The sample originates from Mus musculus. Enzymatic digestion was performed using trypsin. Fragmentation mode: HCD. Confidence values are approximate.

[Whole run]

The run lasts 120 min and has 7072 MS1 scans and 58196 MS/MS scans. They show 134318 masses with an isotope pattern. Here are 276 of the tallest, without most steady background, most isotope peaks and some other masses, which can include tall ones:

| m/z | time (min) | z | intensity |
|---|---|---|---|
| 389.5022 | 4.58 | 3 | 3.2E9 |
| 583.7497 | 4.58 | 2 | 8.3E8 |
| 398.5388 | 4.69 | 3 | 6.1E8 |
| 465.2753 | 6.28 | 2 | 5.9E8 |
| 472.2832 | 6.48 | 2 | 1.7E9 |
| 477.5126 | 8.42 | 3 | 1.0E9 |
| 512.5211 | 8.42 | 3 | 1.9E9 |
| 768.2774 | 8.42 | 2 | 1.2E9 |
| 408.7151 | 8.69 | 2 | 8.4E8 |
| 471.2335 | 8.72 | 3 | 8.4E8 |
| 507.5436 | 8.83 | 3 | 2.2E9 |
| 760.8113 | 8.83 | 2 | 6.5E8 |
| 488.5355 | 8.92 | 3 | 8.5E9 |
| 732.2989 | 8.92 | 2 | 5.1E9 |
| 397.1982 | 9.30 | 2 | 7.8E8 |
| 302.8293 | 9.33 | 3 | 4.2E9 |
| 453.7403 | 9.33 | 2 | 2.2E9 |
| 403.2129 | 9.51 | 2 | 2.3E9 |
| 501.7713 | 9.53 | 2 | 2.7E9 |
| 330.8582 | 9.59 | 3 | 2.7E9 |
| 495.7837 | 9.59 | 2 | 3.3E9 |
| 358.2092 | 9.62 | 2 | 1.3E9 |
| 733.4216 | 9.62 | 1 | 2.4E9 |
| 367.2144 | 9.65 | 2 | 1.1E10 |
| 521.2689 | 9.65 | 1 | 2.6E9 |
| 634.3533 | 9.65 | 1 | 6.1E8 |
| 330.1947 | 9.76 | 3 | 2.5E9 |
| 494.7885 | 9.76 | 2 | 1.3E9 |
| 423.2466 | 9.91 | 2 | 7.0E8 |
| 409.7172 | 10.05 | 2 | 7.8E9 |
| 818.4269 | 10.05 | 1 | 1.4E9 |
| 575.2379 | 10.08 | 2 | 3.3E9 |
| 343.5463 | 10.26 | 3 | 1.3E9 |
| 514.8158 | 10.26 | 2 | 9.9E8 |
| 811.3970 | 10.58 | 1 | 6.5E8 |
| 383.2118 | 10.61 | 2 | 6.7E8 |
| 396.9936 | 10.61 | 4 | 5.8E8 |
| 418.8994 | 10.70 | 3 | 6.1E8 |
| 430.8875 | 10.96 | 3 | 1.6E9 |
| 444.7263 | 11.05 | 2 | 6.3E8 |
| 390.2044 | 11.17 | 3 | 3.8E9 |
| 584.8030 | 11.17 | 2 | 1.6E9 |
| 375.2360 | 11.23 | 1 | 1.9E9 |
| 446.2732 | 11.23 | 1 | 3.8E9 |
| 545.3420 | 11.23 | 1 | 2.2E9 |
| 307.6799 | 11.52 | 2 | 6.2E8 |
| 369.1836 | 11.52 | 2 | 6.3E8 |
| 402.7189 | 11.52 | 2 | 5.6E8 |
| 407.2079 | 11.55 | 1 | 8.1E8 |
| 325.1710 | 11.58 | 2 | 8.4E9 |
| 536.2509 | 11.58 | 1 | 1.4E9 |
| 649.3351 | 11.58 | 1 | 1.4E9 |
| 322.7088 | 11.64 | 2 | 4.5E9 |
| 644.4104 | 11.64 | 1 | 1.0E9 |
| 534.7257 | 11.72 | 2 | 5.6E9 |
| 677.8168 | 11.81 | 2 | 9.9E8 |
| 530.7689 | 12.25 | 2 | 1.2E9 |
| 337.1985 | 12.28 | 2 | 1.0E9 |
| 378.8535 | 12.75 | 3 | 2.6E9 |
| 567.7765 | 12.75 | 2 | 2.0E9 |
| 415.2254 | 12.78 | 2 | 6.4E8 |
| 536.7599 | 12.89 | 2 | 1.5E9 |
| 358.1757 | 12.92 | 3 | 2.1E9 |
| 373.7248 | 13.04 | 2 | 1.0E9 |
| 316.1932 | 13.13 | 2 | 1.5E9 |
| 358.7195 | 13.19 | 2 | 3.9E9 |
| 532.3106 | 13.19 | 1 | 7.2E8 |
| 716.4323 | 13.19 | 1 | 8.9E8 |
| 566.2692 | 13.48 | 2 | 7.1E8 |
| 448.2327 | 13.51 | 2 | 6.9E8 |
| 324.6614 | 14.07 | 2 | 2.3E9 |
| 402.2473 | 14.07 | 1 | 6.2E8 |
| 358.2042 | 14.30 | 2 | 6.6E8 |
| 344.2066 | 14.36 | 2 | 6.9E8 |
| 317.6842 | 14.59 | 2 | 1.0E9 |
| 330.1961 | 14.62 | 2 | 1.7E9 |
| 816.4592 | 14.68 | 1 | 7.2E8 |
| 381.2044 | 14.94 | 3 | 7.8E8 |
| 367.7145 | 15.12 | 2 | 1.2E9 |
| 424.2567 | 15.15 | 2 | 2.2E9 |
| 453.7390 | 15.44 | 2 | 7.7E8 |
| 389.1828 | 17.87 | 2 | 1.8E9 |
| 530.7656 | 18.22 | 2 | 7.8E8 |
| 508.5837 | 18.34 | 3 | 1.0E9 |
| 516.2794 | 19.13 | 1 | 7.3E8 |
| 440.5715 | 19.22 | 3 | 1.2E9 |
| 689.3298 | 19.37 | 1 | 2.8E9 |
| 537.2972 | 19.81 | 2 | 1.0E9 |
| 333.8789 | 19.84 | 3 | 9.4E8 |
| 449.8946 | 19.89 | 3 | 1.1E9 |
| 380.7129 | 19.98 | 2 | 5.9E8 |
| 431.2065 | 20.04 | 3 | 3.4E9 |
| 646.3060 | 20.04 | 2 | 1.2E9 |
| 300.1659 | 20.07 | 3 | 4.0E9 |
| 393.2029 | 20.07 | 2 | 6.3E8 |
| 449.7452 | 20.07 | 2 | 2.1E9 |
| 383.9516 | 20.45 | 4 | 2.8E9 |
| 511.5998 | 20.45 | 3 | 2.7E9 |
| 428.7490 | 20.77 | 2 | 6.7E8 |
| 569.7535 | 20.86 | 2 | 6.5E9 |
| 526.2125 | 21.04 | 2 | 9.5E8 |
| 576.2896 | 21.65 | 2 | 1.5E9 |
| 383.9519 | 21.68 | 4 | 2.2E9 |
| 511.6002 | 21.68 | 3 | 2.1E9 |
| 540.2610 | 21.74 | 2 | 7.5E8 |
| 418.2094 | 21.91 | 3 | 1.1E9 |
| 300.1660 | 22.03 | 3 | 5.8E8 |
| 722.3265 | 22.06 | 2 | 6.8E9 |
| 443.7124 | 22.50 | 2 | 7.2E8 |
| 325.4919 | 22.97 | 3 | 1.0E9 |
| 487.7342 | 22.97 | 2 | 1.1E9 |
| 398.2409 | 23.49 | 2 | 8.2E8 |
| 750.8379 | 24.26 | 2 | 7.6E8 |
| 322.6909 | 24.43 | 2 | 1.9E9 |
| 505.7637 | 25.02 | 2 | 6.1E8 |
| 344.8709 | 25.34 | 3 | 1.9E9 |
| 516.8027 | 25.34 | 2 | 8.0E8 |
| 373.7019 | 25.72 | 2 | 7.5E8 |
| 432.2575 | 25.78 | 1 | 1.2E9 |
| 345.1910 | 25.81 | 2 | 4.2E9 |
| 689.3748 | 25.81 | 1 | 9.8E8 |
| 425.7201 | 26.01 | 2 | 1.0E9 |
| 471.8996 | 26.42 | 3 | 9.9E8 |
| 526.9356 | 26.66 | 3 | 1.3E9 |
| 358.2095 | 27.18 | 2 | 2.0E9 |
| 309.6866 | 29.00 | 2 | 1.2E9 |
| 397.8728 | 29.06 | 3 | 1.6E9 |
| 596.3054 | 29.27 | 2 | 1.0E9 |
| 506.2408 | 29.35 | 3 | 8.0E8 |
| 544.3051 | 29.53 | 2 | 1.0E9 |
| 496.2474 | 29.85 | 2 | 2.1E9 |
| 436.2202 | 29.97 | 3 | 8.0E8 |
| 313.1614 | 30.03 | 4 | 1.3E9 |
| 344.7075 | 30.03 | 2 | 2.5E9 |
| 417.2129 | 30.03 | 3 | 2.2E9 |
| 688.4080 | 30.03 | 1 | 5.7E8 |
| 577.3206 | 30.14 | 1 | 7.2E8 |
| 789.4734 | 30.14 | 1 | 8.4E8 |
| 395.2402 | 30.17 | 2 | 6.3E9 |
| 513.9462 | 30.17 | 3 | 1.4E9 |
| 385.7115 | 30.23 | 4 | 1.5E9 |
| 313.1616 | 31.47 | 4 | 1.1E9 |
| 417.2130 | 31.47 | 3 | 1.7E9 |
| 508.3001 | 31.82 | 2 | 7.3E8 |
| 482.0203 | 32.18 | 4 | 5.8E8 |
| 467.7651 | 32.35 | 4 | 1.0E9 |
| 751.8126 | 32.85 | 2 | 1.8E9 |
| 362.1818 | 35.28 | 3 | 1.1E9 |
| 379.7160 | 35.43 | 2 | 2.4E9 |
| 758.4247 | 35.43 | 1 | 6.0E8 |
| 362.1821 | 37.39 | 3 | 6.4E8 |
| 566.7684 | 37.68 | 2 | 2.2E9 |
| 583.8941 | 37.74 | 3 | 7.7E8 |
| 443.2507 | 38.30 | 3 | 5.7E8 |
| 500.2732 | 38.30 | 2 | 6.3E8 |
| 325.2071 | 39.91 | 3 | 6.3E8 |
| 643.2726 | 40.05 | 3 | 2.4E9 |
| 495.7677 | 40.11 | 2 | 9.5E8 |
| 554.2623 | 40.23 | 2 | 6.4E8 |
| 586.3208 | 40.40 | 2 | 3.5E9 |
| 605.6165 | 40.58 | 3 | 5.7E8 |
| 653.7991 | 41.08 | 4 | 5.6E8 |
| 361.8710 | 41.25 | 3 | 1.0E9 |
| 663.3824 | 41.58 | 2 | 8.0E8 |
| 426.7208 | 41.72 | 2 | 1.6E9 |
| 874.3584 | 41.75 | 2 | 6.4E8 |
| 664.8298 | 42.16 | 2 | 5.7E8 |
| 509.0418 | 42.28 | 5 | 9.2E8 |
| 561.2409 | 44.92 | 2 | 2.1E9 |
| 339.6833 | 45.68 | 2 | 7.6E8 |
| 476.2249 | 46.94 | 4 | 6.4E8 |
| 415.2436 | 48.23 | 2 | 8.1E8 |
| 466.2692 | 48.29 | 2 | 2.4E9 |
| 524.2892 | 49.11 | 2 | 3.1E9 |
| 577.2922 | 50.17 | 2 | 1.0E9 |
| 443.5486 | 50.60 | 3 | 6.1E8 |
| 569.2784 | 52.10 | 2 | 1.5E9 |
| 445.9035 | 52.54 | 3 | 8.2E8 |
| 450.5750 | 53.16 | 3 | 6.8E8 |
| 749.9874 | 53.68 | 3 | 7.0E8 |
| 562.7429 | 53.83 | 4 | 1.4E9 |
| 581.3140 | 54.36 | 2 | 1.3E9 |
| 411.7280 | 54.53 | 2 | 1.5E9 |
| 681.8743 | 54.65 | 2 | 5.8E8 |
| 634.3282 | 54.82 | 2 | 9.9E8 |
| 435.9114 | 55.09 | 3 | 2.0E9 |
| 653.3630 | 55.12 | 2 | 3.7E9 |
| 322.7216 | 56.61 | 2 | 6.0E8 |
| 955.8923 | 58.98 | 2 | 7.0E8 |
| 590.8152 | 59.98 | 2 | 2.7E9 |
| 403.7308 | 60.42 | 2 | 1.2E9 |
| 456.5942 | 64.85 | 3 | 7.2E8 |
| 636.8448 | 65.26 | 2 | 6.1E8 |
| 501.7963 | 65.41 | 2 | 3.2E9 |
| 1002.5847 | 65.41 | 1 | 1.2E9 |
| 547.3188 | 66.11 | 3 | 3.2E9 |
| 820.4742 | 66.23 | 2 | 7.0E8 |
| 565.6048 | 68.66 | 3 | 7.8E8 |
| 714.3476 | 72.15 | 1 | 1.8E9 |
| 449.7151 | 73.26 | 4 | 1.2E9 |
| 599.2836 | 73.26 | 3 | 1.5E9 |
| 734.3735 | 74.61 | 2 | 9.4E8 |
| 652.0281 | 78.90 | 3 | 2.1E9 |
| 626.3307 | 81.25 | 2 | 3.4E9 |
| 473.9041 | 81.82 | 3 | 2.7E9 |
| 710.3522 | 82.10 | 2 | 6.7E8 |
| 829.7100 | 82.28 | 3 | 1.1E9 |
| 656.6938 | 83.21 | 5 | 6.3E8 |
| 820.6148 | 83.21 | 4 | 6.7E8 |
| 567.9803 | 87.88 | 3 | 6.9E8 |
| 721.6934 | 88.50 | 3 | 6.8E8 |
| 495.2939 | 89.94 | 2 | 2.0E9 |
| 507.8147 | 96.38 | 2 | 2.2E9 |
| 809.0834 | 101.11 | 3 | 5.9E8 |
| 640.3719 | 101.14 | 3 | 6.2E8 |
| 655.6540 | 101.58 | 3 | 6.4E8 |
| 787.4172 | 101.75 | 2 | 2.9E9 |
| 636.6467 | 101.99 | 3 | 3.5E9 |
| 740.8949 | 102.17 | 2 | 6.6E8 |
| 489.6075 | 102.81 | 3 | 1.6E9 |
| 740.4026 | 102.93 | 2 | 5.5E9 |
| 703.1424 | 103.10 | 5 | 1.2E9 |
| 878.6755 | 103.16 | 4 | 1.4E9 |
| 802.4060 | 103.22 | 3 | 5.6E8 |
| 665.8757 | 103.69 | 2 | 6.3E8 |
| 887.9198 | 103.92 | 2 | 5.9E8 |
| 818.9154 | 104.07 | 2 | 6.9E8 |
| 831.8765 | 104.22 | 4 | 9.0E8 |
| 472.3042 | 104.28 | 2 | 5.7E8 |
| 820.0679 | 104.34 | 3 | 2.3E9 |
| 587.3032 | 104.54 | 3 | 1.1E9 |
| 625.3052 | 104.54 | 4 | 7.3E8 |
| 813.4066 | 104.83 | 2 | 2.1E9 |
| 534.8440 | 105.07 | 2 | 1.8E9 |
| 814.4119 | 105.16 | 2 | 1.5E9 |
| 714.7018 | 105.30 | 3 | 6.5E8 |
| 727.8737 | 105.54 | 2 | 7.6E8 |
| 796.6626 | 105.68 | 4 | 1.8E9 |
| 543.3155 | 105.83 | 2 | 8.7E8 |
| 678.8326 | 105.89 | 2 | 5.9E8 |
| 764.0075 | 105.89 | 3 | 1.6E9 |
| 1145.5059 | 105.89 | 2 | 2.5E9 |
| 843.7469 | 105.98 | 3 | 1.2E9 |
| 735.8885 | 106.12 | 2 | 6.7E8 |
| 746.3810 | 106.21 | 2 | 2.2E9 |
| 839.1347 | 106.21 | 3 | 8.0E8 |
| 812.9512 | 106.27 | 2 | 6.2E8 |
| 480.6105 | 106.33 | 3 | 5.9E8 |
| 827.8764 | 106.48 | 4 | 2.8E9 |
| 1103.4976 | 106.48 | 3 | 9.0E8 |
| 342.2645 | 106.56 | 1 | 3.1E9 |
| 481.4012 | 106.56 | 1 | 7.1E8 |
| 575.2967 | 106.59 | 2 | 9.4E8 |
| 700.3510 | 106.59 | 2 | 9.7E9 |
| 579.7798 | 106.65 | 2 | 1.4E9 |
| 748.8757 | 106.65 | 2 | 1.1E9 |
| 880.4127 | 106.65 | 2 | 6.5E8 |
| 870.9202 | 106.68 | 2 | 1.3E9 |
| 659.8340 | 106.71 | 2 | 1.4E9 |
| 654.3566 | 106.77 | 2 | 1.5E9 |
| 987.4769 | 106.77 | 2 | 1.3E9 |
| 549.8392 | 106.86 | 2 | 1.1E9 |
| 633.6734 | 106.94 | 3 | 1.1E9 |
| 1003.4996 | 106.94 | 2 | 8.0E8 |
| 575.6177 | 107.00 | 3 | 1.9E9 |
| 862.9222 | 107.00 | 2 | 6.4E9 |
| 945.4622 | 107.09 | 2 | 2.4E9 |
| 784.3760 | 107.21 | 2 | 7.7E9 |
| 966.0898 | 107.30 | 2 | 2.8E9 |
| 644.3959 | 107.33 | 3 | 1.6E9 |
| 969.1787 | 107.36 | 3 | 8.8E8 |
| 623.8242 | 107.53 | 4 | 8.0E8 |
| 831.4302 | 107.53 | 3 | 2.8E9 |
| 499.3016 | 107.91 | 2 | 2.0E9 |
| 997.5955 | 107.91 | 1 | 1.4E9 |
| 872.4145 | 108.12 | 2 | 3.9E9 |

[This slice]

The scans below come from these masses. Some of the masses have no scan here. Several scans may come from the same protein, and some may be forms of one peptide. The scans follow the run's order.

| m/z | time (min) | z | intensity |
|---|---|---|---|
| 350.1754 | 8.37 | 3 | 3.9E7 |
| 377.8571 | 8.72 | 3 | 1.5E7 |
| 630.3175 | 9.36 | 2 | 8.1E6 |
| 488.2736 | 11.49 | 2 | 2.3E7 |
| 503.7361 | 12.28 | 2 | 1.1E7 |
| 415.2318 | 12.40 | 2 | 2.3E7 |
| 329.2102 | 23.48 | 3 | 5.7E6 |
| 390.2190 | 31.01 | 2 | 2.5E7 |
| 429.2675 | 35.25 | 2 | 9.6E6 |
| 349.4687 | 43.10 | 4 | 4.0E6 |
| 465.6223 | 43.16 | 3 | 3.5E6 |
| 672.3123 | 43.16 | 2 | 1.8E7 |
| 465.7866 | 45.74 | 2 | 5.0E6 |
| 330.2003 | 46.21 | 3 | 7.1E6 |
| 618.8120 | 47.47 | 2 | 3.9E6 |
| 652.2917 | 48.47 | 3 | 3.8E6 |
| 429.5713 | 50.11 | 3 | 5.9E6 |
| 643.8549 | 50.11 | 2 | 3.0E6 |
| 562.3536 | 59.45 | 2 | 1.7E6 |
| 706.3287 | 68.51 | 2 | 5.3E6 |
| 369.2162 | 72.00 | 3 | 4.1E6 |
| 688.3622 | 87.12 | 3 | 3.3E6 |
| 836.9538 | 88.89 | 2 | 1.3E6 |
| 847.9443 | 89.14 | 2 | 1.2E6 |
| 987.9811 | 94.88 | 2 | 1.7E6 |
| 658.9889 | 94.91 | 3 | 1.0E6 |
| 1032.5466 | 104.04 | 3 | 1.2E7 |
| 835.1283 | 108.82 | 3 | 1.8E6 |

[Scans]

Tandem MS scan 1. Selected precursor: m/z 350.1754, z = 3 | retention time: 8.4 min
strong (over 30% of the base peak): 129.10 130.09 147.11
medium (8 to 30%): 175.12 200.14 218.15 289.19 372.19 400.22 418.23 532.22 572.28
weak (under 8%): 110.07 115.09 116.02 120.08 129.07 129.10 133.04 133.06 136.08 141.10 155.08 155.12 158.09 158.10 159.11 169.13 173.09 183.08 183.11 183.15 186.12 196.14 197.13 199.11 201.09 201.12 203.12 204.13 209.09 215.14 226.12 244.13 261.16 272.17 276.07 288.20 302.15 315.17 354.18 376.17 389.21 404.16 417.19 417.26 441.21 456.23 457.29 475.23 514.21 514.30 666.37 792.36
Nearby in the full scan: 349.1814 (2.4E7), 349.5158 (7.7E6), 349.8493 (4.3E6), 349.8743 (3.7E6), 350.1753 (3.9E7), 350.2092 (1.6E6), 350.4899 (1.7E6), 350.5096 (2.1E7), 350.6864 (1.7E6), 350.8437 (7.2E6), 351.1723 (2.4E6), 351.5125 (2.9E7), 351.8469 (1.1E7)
What it could be:
#1 GAKDC[Carbamidomethyl]VEAAK (firm)
Marked peaks: y1 +K at 147.11, y2 +A at 218.15, y3 +A at 289.19, y4 +E at 418.23, y7 +DC[Carbamidomethyl]V at 792.36, b2 +GA at 129.07, b4 +KD at 372.19, b5 +C[Carbamidomethyl] at 532.22, y1-H2O at 129.10, y1-NH3 at 130.09, y2-H2O at 200.14, y2-NH3 at 201.12, y4-H2O at 400.22, b3-H2O++ at 120.08, b4-H2O at 354.18, b5-H2O at 514.21, internal AKD at 315.17, internal KDC[Carbamidomethyl] at 404.16, immonium C(cam) at 133.04

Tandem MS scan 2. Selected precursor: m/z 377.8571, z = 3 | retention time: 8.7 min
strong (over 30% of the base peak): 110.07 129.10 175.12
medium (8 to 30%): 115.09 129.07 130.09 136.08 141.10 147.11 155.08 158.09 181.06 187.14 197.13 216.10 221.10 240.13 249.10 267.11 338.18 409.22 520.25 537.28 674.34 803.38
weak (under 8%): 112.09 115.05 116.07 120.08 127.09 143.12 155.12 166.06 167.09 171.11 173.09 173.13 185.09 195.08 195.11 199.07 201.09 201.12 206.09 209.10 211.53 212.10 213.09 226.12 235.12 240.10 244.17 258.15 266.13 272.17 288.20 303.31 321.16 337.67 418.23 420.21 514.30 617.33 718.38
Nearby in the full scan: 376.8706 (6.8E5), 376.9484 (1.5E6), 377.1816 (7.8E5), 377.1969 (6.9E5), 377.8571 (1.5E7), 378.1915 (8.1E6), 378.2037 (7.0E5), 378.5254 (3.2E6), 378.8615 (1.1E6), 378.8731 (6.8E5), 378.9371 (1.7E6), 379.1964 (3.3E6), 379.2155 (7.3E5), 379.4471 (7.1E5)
What it could be:
#1 LSQEHQAYR (firm)
Marked peaks: y1 +R at 175.12, y2 +Y at 338.18, y3 +A at 409.22, y4 +Q at 537.28, y5 +H at 674.34, y5++ at 337.67, y6 +E at 803.38, b2 +LS at 201.12, y1-NH3 at 158.09, y2-NH3 at 321.16, y4-NH3 at 520.25, a2 at 173.13, immonium H at 110.07, immonium R-NH3 at 112.09, immonium Y at 136.08

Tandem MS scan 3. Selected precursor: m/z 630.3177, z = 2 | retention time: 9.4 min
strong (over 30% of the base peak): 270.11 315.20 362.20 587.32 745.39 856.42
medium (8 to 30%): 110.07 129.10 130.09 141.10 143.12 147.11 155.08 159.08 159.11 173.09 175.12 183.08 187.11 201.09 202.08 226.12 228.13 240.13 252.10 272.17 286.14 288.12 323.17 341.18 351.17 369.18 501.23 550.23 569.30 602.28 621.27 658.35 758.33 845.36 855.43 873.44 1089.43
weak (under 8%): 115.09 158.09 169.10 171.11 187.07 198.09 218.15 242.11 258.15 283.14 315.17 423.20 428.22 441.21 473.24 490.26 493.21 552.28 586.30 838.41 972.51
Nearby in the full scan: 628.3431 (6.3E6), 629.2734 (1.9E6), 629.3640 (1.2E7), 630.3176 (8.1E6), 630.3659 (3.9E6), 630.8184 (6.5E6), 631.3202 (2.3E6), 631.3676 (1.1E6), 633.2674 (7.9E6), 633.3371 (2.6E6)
What it could be:
#1 EASVQSAPQGGTK (firm)
Marked peaks: y1 +K at 147.11, y4 +GGT at 362.20, y5 +Q at 490.26, y6 +P at 587.32, y7 +A at 658.35, y8 +S at 745.39, y9 +Q at 873.44, y10 +V at 972.51, b2 +EA at 201.09, b3 +S at 288.12, b6 +VQS at 602.28, y1-H2O at 129.10, y1-NH3 at 130.09, y5-NH3 at 473.24, y6-H2O at 569.30, y9-H2O at 855.43, y9-NH3 at 856.42, y9-H2O++ at 428.22, b2-H2O at 183.08, b3-H2O at 270.11, b4-H2O at 369.18, a2 at 173.09, internal AP-CO at 141.10, internal AS at 159.08, internal SV-CO at 159.11, internal AP at 169.10, internal SV at 187.11, internal PQ at 226.12, internal VQ at 228.13, internal ASV-H2O at 240.13, internal ASV at 258.15, internal PQG at 283.14, internal SVQ at 315.17, internal PQGGT at 441.21

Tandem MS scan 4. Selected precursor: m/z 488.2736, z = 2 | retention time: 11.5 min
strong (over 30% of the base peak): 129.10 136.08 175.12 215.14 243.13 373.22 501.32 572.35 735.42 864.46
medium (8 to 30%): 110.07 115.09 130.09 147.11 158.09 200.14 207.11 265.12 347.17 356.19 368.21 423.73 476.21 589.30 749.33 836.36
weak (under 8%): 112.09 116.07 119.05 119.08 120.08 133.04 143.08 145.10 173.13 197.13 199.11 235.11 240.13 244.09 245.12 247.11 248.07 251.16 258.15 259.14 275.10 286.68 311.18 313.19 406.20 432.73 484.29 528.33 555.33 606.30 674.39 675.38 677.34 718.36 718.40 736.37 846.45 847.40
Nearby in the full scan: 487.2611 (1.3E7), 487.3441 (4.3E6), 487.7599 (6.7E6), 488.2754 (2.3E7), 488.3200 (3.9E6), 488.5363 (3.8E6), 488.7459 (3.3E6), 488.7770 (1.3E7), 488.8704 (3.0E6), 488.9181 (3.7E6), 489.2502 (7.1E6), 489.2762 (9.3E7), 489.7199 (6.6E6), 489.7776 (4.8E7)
What it could be: none found

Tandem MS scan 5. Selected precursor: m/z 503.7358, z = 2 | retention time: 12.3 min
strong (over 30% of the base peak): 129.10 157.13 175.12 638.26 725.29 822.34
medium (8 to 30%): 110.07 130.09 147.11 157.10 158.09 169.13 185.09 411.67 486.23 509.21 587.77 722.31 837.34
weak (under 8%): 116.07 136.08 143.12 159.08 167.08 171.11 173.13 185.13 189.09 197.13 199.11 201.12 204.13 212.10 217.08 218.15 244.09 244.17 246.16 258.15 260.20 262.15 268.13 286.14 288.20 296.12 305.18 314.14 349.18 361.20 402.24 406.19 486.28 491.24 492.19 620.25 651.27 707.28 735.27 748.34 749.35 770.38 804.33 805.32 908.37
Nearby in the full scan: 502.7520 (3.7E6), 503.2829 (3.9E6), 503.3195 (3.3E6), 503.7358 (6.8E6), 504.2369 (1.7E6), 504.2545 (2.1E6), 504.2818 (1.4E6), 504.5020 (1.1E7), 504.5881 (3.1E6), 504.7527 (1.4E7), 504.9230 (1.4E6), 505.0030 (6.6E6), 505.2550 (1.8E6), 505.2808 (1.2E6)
What it could be:
#1 ALPSEC[Carbamidomethyl]SSR (firm)
Marked peaks: y1 +R at 175.12, y2 +S at 262.15, y3 +S at 349.18, y4 +C[Carbamidomethyl] at 509.21, y5 +E at 638.26, y6 +S at 725.29, y7 +P at 822.34, y7++ at 411.67, b2 +AL at 185.13, y1-NH3 at 158.09, y4-NH3 at 492.19, y5-H2O at 620.25, y6-H2O at 707.28, y7-H2O at 804.33, y7-NH3 at 805.32, a2 at 157.13, internal PS-CO at 157.10, internal PS-H2O at 167.08, internal PS at 185.09, internal SE-CO at 189.09, internal SE at 217.08, internal PSE-H2O at 296.12, internal PSE at 314.14

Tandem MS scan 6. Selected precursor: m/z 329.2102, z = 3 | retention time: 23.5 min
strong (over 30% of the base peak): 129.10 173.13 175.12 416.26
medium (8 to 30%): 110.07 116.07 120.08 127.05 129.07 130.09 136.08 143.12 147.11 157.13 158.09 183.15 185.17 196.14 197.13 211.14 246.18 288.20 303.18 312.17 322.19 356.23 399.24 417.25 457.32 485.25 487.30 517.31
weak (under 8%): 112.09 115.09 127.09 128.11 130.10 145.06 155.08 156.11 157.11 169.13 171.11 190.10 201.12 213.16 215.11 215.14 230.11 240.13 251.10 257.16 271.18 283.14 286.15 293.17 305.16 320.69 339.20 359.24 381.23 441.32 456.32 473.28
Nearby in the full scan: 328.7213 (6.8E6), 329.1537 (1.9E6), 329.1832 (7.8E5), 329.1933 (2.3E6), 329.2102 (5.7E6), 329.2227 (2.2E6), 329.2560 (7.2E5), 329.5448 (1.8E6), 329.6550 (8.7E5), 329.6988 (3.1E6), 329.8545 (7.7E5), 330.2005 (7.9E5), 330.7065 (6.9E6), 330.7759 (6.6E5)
What it could be:
#1 KGAVITQIR (firm)
Marked peaks: y1 +R at 175.12, y2 +I at 288.20, y3 +Q at 416.26, y4 +T at 517.31, b3 +KGA at 257.16, b4 +V at 356.23, y1-H2O at 157.11, y1-NH3 at 158.09, y2-NH3 at 271.18, y3-NH3 at 399.24, b3-NH3 at 240.13, b3-H2O++ at 120.08, b4-NH3 at 339.20, immonium R-NH3 at 112.09

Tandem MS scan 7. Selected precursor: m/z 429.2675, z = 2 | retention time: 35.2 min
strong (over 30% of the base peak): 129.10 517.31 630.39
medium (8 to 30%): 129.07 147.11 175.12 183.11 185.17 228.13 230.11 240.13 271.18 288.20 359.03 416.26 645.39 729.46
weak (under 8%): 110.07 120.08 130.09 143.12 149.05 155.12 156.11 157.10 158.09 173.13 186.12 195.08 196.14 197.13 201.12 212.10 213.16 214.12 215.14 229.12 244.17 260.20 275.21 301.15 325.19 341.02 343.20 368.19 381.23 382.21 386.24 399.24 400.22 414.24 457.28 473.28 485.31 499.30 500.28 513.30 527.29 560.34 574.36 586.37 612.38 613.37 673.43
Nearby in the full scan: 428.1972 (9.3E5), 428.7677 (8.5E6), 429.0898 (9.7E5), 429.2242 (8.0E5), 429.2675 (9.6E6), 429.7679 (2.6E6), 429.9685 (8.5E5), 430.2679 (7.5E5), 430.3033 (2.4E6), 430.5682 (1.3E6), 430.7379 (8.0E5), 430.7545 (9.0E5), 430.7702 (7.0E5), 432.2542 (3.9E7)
Against scan 6, the neutral mass is about 128.09 Da lighter. Recurring here: that scan's y1, y2, y3 and y4. Shifted by that mass: scan 6's b4 to 228.13 (b3 here).
What it could be:
#1 GAVITQIR (firm)
Marked peaks: y1 +R at 175.12, y2 +I at 288.20, y3 +Q at 416.26, y4 +T at 517.31, y5 +I at 630.39, y6 +V at 729.46, b2 +GA at 129.07, b3 +V at 228.13, y1-NH3 at 158.09, y2-NH3 at 271.18, y3-NH3 at 399.24, y4-H2O at 499.30, y4-NH3 at 500.28, y5-H2O at 612.38, y5-NH3 at 613.37, internal VI-CO at 185.17, internal IT-H2O at 197.13, internal TQ-H2O at 212.10, internal VI at 213.16, internal IT at 215.14, internal TQ at 230.11, internal ITQ-H2O at 325.19, internal ITQ at 343.20
Probably mixed in: GKDIVVLGVEKK/3 at m/z 428.94, with y1 at 147.11, b2 at 186.12, y2 at 275.21, b3 at 301.15, b4 at 414.24, b5 at 513.30, y5 at 560.34, y6 at 673.43

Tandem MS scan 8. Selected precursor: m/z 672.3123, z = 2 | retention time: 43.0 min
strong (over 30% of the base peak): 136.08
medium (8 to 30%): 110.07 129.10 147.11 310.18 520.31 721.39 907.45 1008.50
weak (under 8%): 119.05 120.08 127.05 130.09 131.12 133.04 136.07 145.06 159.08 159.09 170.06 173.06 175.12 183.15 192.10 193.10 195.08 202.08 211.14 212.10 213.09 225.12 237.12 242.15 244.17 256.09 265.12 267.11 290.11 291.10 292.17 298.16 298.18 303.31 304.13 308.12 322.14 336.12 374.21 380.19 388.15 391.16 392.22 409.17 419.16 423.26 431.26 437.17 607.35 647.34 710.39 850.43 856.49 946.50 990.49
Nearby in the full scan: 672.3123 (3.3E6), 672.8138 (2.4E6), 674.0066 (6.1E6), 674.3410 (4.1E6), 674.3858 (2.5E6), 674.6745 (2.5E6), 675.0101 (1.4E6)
What it could be:
#1 DGYTGENSPLYK (firm)
Marked peaks: y1 +K at 147.11, y2 +Y at 310.18, y3 +L at 423.26, y4 +P at 520.31, y5 +S at 607.35, y6 +N at 721.39, y7 +E at 850.43, y8 +G at 907.45, y9 +T at 1008.50, b2 +DG at 173.06, b3 +Y at 336.12, b4 +T at 437.17, y1-H2O at 129.10, y1-NH3 at 130.09, y2-H2O at 292.17, y9-H2O at 990.49, b4-H2O at 419.16, a2 at 145.06, a3 at 308.12, a4 at 409.17, internal TG at 159.08, internal PL-CO at 183.15, internal NS at 202.08, internal PL at 211.14, internal YT-CO at 237.12, internal YT at 265.12, internal SPL at 298.18, internal GYT-H2O at 304.13, internal GYT at 322.14, internal PLY at 374.21, internal GENS at 388.15, immonium Y at 136.08

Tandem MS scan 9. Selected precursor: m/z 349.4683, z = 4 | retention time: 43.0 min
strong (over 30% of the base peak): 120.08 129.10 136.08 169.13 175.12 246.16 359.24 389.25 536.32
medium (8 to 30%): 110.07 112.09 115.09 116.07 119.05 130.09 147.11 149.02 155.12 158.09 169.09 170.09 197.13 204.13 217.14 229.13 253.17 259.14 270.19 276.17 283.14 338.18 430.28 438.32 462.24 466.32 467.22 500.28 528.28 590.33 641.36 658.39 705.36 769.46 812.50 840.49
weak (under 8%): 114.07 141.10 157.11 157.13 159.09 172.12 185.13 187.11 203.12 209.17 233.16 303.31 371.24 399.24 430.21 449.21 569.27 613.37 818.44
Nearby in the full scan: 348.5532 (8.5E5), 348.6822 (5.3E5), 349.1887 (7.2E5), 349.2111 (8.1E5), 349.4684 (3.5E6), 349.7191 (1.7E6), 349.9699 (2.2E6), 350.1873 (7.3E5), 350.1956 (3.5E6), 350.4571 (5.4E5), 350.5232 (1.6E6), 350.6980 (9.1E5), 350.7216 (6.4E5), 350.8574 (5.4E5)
What it could be:
#1 LREELKPVALAR (firm)
Marked peaks: y1 +R at 175.12, y2 +A at 246.16, y3 +L at 359.24, y4 +A at 430.28, b2 +LR at 270.19, b3 +E at 399.24, b4 +E at 528.28, b5 +L at 641.36, b6 +K at 769.46, y1-H2O at 157.11, y1-NH3 at 158.09, y2-NH3 at 229.13, b2-NH3 at 253.17, a3 at 371.24, a4 at 500.28, a5 at 613.37, immonium R-NH3 at 112.09

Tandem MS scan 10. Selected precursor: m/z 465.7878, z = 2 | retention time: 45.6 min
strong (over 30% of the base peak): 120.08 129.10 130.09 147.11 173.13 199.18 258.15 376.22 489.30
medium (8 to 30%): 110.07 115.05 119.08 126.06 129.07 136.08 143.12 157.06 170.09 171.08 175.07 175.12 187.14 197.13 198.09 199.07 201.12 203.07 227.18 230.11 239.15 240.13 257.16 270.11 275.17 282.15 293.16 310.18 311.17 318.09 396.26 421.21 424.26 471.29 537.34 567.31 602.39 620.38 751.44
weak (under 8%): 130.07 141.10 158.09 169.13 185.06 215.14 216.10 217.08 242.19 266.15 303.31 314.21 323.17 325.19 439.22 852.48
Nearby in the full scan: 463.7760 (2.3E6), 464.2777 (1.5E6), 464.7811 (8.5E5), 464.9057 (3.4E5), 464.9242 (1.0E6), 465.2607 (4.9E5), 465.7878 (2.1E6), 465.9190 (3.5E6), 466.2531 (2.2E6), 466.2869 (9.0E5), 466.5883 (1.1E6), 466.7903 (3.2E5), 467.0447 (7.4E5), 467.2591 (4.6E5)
What it could be:
#1 QSLLLTQK (firm)
Marked peaks: y1 +K at 147.11, y2 +Q at 275.17, y3 +T at 376.22, y4 +L at 489.30, y5 +L at 602.39, b2 +QS at 216.10, y1-H2O at 129.10, y1-NH3 at 130.09, y2-H2O at 257.16, y2-NH3 at 258.15, y4-H2O at 471.29, b2-H2O at 198.09, b2-NH3 at 199.07, b3-H2O at 311.17, b4-H2O at 424.26, b5-H2O at 537.34
Probably mixed in: ILSDDTALKEYK/3 at m/z 465.92, with b2 at 227.18, y2 at 310.18, b3 at 314.21, y3 at 439.22, y4 at 567.31, y6 at 751.44, y7 at 852.48

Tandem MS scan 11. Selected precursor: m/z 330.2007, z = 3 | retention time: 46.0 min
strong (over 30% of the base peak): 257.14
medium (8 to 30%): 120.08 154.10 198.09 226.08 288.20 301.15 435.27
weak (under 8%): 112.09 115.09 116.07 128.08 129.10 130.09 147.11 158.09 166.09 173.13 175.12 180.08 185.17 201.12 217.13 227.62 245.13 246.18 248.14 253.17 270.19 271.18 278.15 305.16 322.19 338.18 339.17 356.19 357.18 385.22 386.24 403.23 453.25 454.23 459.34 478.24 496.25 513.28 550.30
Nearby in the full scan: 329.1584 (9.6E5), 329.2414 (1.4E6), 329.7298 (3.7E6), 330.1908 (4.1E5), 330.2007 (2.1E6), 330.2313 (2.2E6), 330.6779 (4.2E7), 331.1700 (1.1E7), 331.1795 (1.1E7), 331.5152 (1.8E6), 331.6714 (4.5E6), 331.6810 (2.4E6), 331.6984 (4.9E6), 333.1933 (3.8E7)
What it could be:
#1 PFLDIQKK (tentative)
Marked peaks: y1 +K at 147.11, b2 +PF at 245.13, y1-H2O at 129.10, y1-NH3 at 130.09, y3-NH3 at 386.24, a2 at 217.13, immonium F at 120.08

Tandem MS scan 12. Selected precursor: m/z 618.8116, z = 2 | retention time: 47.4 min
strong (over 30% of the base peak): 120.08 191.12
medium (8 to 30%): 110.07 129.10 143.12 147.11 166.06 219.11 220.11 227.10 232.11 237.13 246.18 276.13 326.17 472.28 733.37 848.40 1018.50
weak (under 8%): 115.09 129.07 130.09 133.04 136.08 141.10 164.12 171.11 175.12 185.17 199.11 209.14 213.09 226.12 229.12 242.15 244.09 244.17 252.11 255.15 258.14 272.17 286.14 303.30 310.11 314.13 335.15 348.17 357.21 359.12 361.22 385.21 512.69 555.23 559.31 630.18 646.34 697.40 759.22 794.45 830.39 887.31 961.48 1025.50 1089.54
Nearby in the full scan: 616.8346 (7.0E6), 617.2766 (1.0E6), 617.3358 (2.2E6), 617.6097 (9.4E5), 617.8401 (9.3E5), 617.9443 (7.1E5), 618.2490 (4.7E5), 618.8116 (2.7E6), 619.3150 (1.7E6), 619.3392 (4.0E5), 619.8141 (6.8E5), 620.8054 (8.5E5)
What it could be:
#1 FAGIDSSSPEVK (firm)
Marked peaks: y1 +K at 147.11, y2 +V at 246.18, y4 +PE at 472.28, y5 +S at 559.31, y6 +S at 646.34, y7 +S at 733.37, y8 +D at 848.40, y9 +I at 961.48, y10 +G at 1018.50, y11 +A at 1089.54, b2 +FA at 219.11, b3 +G at 276.13, y1-H2O at 129.10, y1-NH3 at 130.09, y3-H2O at 357.21, y8-H2O at 830.39, a2 at 191.12, internal AG at 129.07, internal GI-CO at 143.12, internal GI at 171.11, internal PE-CO at 199.11, internal PE at 227.10, internal ID at 229.12, internal AGI at 242.15, internal GID at 286.14, internal SPE at 314.13, internal PEV at 326.17, immonium F at 120.08

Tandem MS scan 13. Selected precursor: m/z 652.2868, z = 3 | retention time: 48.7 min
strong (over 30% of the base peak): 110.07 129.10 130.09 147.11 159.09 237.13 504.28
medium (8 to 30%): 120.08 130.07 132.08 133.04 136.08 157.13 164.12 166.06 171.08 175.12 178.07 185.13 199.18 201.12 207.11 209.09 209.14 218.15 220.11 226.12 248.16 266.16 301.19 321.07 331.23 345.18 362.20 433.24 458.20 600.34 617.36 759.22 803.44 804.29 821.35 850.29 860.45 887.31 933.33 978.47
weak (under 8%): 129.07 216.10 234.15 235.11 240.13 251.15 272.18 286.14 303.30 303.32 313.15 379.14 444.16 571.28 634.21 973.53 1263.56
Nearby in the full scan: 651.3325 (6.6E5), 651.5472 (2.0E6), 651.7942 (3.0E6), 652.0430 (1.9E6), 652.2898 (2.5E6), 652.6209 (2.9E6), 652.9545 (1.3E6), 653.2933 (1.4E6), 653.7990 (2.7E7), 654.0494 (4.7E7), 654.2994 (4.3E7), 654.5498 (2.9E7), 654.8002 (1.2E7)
What it could be:
#1 KC[Carbamidomethyl]DDDSETSNWIAANTK (firm)
Marked peaks: y1 +K at 147.11, y2 +T at 248.16, y3 +N at 362.20, y4 +A at 433.24, y5 +A at 504.28, y6 +I at 617.36, y7 +W at 803.44, b5 at 634.21, b7 +SE at 850.29, y1-H2O at 129.10, y1-NH3 at 130.09, y3-NH3 at 345.18, y6-NH3 at 600.34, b8-H2O at 933.33, immonium C(cam) at 133.04, immonium W at 159.09

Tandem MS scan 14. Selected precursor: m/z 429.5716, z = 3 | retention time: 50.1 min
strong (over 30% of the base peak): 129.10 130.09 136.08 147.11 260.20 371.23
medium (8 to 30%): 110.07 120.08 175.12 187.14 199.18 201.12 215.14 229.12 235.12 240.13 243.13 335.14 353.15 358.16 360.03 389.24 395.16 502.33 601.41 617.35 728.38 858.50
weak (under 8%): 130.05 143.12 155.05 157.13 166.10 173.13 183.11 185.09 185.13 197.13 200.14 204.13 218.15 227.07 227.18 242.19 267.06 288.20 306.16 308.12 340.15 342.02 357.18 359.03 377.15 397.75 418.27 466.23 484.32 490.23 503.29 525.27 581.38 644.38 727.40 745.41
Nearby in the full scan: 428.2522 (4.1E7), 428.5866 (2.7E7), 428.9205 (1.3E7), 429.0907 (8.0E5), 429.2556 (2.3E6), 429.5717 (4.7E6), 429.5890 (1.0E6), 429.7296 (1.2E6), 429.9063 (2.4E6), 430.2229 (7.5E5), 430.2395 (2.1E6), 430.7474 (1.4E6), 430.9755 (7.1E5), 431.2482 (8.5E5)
What it could be:
#1 NGEKLQDLELK (firm)
Marked peaks: y1 +K at 147.11, y2 +L at 260.20, y3 +E at 389.24, y4 +L at 502.33, y5 +D at 617.35, y6 +Q at 745.41, y7 +L at 858.50, y1-H2O at 129.10, y1-NH3 at 130.09, y2-H2O at 242.19, y3-H2O at 371.23, y6-H2O at 727.40, y6-NH3 at 728.38, b2-NH3 at 155.05, b5-NH3 at 525.27, internal DLE-H2O at 340.15, internal LQD at 357.18, internal DLE at 358.16

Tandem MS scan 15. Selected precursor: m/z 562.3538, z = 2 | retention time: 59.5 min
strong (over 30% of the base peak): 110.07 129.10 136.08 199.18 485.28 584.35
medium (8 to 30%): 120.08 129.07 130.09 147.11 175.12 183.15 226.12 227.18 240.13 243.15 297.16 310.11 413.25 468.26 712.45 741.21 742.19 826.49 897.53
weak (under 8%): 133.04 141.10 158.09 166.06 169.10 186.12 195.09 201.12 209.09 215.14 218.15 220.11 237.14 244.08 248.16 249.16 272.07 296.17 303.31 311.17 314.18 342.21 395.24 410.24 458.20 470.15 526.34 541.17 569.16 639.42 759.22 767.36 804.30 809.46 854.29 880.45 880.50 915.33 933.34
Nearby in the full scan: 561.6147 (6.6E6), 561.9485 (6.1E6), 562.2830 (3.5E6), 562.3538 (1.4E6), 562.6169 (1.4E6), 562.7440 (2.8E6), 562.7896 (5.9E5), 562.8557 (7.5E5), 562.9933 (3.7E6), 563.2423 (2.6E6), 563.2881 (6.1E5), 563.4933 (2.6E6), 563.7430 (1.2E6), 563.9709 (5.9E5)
What it could be:
#1 LLANKVPAAAR (firm)
Marked peaks: y1 +R at 175.12, y5 at 485.28, y5++ at 243.15, y6 +V at 584.35, y7 +K at 712.45, y8 +N at 826.49, y9 +A at 897.53, b2 +LL at 227.18, b6 at 639.42, y1-NH3 at 158.09, y5-NH3 at 468.26, y8-NH3 at 809.46, y9-NH3 at 880.50, a2 at 199.18, internal PA-CO at 141.10, internal PA at 169.10, internal PAA at 240.13, internal PAAA at 311.17, internal ANK at 314.18, internal NKV at 342.21, internal ANKV at 413.25

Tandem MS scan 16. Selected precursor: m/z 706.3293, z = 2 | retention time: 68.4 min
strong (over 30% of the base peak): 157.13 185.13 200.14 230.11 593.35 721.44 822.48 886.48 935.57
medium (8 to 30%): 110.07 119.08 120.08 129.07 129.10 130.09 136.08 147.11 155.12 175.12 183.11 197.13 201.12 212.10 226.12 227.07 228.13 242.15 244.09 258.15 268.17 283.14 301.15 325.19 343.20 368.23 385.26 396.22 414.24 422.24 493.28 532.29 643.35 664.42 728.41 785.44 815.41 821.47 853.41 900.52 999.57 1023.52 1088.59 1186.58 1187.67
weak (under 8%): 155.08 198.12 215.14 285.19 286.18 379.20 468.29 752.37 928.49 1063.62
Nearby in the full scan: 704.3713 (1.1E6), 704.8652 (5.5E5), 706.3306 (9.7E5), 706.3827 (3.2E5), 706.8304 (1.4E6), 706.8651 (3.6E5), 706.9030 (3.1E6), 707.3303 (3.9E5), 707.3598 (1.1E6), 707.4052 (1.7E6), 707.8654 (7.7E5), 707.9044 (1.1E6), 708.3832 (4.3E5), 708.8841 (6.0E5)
What it could be:
#1 AIEDMTEEAFQK (good)
Marked peaks: y1 +K at 147.11, y3 +FQ at 422.24, y4 +A at 493.28, b2 +AI at 185.13, y1-H2O at 129.10, y1-NH3 at 130.09, y2-NH3 at 258.15, a2 at 157.13, a3 at 286.18, immonium F at 120.08
Probably mixed in: LATQLTGPVM[Oxidation]PIR/2 at m/z 706.90, with y1 at 175.12, y3 at 385.26, b4 at 414.24, y4 at 532.29, y6 at 728.41, y7 at 785.44, y8 at 886.48, y9 at 999.57

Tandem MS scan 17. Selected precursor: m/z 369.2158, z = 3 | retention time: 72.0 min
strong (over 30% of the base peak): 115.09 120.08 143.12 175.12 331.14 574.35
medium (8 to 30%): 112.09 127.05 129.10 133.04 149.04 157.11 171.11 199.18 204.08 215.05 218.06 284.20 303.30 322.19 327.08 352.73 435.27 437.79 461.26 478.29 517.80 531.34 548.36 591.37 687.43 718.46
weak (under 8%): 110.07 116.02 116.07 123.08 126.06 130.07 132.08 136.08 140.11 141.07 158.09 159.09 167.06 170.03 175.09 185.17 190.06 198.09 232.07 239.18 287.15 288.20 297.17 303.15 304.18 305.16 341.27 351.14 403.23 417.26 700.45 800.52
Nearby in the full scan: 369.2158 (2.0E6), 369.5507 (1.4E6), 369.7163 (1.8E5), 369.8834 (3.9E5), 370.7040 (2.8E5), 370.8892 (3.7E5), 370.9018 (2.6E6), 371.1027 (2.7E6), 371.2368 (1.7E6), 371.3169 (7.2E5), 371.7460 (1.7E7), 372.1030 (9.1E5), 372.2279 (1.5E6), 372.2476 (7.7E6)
What it could be:
#1 AC[Carbamidomethyl]GLIIFRR (firm)
Marked peaks: y1 +R at 175.12, y3 +FR at 478.29, y4 +I at 591.37, y5++ +I at 352.73, y7++ +GL at 437.79, y8++ +C[Carbamidomethyl] at 517.80, b2 +AC[Carbamidomethyl] at 232.07, y1-H2O at 157.11, y1-NH3 at 158.09, y3-NH3 at 461.26, y4-NH3 at 574.35, y5-NH3 at 687.43, y6-NH3 at 800.52, a2 at 204.08, internal GLI at 284.20, internal C[Carbamidomethyl]GL at 331.14, internal IFR at 417.26, immonium R-NH3 at 112.09, immonium F at 120.08, immonium C(cam) at 133.04

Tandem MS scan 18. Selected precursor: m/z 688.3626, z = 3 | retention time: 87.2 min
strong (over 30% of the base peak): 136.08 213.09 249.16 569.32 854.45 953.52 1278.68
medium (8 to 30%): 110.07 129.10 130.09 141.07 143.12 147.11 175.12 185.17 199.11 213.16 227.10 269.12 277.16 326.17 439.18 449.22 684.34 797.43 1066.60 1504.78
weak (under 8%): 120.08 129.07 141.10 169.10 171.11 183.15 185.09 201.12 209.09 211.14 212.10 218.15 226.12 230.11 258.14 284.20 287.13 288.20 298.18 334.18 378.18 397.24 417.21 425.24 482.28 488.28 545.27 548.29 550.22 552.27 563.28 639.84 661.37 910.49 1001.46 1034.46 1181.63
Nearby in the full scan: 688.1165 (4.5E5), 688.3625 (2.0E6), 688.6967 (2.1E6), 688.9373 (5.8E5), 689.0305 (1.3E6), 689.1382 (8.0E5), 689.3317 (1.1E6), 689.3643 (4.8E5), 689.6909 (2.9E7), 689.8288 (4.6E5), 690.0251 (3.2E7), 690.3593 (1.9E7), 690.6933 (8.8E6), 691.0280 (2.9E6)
What it could be:
#1 VIAAATQC[Carbamidomethyl]ALSTSQLVAC[Carbamidomethyl]AK (good)
Marked peaks: y1 +K at 147.11, y2 +A at 218.15, y3 +C[Carbamidomethyl] at 378.18, y4 +A at 449.22, y5 +V at 548.29, y6 +L at 661.37, b2 +VI at 213.16, b3 +A at 284.20, y1-H2O at 129.10, y1-NH3 at 130.09, y2-NH3 at 201.12, a2 at 185.17

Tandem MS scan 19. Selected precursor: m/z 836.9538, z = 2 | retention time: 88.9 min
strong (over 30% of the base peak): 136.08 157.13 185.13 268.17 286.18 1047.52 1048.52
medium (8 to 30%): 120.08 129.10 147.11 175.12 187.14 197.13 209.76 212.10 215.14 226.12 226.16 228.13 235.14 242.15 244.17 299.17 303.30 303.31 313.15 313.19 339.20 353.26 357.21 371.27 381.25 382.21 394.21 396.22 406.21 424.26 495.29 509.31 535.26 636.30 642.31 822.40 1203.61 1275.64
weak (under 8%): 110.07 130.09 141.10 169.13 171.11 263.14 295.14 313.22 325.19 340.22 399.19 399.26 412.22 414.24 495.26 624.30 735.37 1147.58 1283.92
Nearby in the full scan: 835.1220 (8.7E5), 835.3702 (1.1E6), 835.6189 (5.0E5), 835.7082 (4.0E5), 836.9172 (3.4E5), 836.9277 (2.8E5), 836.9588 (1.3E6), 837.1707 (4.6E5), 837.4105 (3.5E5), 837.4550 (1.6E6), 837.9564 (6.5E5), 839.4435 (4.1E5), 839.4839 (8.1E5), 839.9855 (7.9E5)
What it could be:
#1 AITIAGVPQSVTEC[Carbamidomethyl]VK (firm)
Marked peaks: y1 +K at 147.11, y3 +C[Carbamidomethyl]V at 406.21, y4 +E at 535.26, y5 +T at 636.30, y6 +V at 735.37, y7 +S at 822.40, y9 +PQ at 1047.52, y11 +GV at 1203.61, b2 +AI at 185.13, b3 +T at 286.18, b4 +I at 399.26, y1-H2O at 129.10, y1-NH3 at 130.09, b3-H2O at 268.17, b4-H2O at 381.25, b6-H2O at 509.31, a2 at 157.13, a4 at 371.27, internal AGV at 228.13, internal IAG at 242.15, internal PQS-H2O at 295.14, internal PQS at 313.15, internal VPQ at 325.19, internal GVPQ at 382.21, internal VPQS at 412.22, internal PQSVTE at 642.31, y9 isotope at 1048.52

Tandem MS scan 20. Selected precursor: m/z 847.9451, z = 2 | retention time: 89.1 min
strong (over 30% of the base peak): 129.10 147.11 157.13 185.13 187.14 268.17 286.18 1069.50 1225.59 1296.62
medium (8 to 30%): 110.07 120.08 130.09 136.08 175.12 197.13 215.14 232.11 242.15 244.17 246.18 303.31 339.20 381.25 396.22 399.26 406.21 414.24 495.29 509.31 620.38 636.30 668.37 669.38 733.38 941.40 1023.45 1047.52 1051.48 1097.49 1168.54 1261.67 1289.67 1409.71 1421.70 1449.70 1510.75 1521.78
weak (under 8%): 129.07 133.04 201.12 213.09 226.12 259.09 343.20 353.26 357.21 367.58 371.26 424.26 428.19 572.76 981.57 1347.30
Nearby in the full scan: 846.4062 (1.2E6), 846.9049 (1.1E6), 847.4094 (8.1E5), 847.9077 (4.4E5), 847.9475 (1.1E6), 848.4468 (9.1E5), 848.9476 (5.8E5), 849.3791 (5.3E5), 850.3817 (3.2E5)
Against scan 19, this peptide measures about 21.98 Da heavier. Shared peaks include scan 19's b2, b3, b4, y1 and y3. Moved by the same mass: scan 19's y9 to 1069.50, y11 to 1225.59.
What it could be:
#1 AITIAGVPQSVTEC[Carbamidomethyl]VK and a sodium ion in place of a proton (+21.982 Da), position not fixed by the fragments (good)
Marked peaks: y1 +K at 147.11, y2 +V at 246.18, y3 +C[Carbamidomethyl] at 406.21, y9 at 1069.50, y11 +GV at 1225.59, y12 +A at 1296.62, y13 +I at 1409.71, y14 +T at 1510.75, b2 +AI at 185.13, b3 +T at 286.18, b4 +I at 399.26, b13 at 1289.67, b14 +C[Carbamidomethyl] at 1449.70, y1-H2O at 129.10, y1-NH3 at 130.09, y9-H2O at 1051.48, b3-H2O at 268.17, b4-H2O at 381.25, b6-H2O at 509.31, a2 at 157.13, a4 at 371.26, a13 at 1261.67, a14 at 1421.70, internal AG at 129.07, internal IT-CO at 187.14, internal VP at 197.13, internal VT at 201.12, internal IT at 215.14, internal PQ at 226.12, internal IAG at 242.15, internal TIAG at 343.20, immonium C(cam) at 133.04

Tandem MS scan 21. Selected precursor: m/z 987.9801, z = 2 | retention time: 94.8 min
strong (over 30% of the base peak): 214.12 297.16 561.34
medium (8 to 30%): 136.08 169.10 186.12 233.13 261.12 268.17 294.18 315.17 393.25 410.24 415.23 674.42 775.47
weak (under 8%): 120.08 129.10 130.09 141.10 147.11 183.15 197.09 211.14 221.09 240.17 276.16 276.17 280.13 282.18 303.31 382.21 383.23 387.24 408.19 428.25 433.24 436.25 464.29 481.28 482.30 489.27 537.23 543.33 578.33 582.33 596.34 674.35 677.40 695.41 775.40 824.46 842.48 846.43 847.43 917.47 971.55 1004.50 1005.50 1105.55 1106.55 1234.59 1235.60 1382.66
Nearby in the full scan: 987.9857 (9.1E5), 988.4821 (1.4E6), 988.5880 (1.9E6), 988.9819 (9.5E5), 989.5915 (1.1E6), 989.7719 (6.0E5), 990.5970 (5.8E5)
What it could be:
#1 YGIPYFETSAATGQNVEK (good)
Marked peaks: y1 +K at 147.11, y2 +E at 276.16, y4 +NV at 489.27, y6 +GQ at 674.35, y7 +T at 775.40, y8 +A at 846.43, y9 +A at 917.47, y10 +S at 1004.50, y11 +T at 1105.55, y12 +E at 1234.59, b2 +YG at 221.09, y1-H2O at 129.10, y1-NH3 at 130.09, immonium F at 120.08, immonium Y at 136.08, y11 isotope at 1106.55, y12 isotope at 1235.60

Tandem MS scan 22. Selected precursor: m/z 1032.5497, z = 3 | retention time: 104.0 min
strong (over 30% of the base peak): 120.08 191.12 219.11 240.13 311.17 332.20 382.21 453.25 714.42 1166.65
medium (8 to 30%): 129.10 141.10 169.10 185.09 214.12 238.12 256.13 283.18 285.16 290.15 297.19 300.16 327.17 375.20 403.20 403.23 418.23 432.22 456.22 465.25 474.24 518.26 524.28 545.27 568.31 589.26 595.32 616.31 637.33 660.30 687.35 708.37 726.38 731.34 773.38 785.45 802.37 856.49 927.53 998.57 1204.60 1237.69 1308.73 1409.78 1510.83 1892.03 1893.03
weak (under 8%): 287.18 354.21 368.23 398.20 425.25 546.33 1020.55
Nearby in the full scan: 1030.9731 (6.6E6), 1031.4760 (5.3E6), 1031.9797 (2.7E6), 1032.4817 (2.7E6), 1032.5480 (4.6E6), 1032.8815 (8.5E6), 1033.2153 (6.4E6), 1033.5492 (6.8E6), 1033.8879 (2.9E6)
What it could be:
#1 AFLADPSAFAAAAPAAAATTAAPAAAAAPAKAEAK (firm)
Marked peaks: y4 at 418.23, y5 +K at 546.33, y7 +PA at 714.42, y8 +A at 785.45, y9 +A at 856.49, y10 +A at 927.53, y11 +A at 998.57, y13 +PA at 1166.65, y14 +A at 1237.69, y15 +A at 1308.73, y16 +T at 1409.78, y17 +T at 1510.83, y22 at 1892.03, b2 +AF at 219.11, b3 +L at 332.20, b4 +A at 403.23, b5 +D at 518.26, b8 +PSA at 773.38, b13 at 1204.60, y1-H2O at 129.10, a2 at 191.12, internal AP-CO at 141.10, internal AP at 169.10, internal PS at 185.09, internal AAA at 214.12, internal PSA-H2O at 238.12, internal AAP at 240.13, internal PSA at 256.13, internal AAAA at 285.16, internal AFA at 290.15, internal PAK at 297.19, internal LAD at 300.16, internal AAAP at 311.17, internal APAK at 368.23, internal PAAAA at 382.21, internal PSAF at 403.20, internal PAAAAA at 453.25, internal PSAFA at 474.24, internal PSAFAA at 545.27, internal PAKAEA at 568.31, immonium F at 120.08, y22 isotope at 1893.03

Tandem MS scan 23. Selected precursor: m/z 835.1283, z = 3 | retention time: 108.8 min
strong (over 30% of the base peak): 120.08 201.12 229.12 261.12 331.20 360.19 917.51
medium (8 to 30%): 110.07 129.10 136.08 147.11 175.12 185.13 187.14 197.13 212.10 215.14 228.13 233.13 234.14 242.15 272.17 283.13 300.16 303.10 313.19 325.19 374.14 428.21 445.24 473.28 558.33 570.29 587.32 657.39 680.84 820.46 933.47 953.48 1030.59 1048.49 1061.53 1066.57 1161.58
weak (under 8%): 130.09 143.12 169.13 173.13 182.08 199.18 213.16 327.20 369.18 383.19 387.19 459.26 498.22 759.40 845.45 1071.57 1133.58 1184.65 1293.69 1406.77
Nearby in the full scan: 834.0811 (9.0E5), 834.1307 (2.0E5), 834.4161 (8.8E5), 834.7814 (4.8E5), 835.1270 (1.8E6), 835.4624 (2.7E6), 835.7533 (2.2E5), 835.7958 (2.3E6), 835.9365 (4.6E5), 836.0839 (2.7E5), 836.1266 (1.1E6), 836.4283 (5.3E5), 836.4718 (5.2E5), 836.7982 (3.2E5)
What it could be:
#1 DIASEFKEQLQALIPYVLNPSK (good)
Marked peaks: y1 +K at 147.11, y2 +S at 234.14, y3 +P at 331.20, y4 +N at 445.24, y5 +L at 558.33, y6 +V at 657.39, y7 +Y at 820.46, y8 +P at 917.51, y8++ at 459.26, y9 +I at 1030.59, b2 +DI at 229.12, b3 +A at 300.16, b4 +S at 387.19, b9 at 1048.49, b10 +L at 1161.58, b12++ +QA at 680.84, y1-H2O at 129.10, y1-NH3 at 130.09, y3-H2O at 313.19, y4-NH3 at 428.21, b4-H2O at 369.18, b5-H2O at 498.22, a2 at 201.12, internal IA at 185.13, internal NP at 212.10, internal VL at 213.16, internal LN at 228.13, internal PY-CO at 233.13, internal QL at 242.15, internal PY at 261.12, internal LNP at 325.19, internal VLN at 327.20, internal PYV at 360.19, internal IPYV at 473.28, internal PYVLN at 587.32, immonium F at 120.08, immonium Y at 136.08

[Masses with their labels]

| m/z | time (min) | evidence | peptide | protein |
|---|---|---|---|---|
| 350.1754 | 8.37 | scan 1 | GAKDC[Carbamidomethyl]VEAAK | Hdlbp |
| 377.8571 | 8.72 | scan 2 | LSQEHQAYR | Nudt2 |
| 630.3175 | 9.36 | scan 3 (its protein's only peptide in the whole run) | EASVQSAPQGGTK | Slc67a1 (rests on one peptide) |
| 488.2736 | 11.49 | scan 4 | no label | - |
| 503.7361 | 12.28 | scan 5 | ALPSEC[Carbamidomethyl]SSR | Pglyrp1 |
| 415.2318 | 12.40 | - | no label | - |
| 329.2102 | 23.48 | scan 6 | KGAVITQIR | Hdlbp |
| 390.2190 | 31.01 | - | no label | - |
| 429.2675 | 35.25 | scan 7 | GAVITQIR | Hdlbp |
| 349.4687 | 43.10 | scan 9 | LREELKPVALAR | Dbt |
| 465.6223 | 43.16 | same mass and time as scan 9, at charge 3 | LREELKPVALAR | Dbt |
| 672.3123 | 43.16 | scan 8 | DGYTGENSPLYK | Chil3 |
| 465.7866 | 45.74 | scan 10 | QSLLLTQK | Mthfs |
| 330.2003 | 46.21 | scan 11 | PFLDIQKK (only a guess) | Ndufs5, if the peptide is right |
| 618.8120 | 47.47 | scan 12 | FAGIDSSSPEVK | Pcbp1 |
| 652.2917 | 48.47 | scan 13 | KC[Carbamidomethyl]DDDSETSNWIAANTK | Arih1 |
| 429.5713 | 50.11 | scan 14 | NGEKLQDLELK | Hdlbp |
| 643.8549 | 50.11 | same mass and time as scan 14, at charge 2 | NGEKLQDLELK | Hdlbp |
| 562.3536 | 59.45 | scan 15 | LLANKVPAAAR | Rplp0 |
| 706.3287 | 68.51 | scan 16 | AIEDMTEEAFQK | Ide |
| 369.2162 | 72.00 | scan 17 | AC[Carbamidomethyl]GLIIFRR | Nudt2 |
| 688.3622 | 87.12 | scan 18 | VIAAATQC[Carbamidomethyl]ALSTSQLVAC[Carbamidomethyl]AK | Tln2 |
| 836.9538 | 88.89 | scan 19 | AITIAGVPQSVTEC[Carbamidomethyl]VK | Pcbp1 |
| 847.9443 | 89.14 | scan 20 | AITIAGVPQSVTEC[Carbamidomethyl]VK + a sodium ion in place of a proton (+21.982 Da) (site open) | Pcbp1 |
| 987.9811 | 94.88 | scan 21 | YGIPYFETSAATGQNVEK | Rab27b |
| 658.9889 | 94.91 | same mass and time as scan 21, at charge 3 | YGIPYFETSAATGQNVEK | Rab27b |
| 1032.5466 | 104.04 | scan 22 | AFLADPSAFAAAAPAAAATTAAPAAAAAPAKAEAK | Rplp0 |
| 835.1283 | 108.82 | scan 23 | DIASEFKEQLQALIPYVLNPSK | Atl3 |

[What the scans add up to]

- Scans 1, 6, 7 and 14: 4 peptides of Vigilin (Hdlbp, Q8VDJ3). These scans cover residues 169-179, 851-860 and 1071-1079 of its 1268 residues.
- Scans 2 and 17: 2 peptides of Bis(5'-nucleosyl)-tetraphosphatase [asymmetrical] (Nudt2, P56380). These scans cover residues 5-13 and 107-115 of its 147 residues.
- Scans 12, 19 and 20: 2 peptides of Poly(rC)-binding protein 1 (Pcbp1, P60335). These scans cover residues 145-160 and 257-268 of its 356 residues.
- Scans 15 and 22: 2 peptides of Large ribosomal subunit protein uL10 (Rplp0, P14869). These scans cover residues 102-112 and 267-301 of its 317 residues.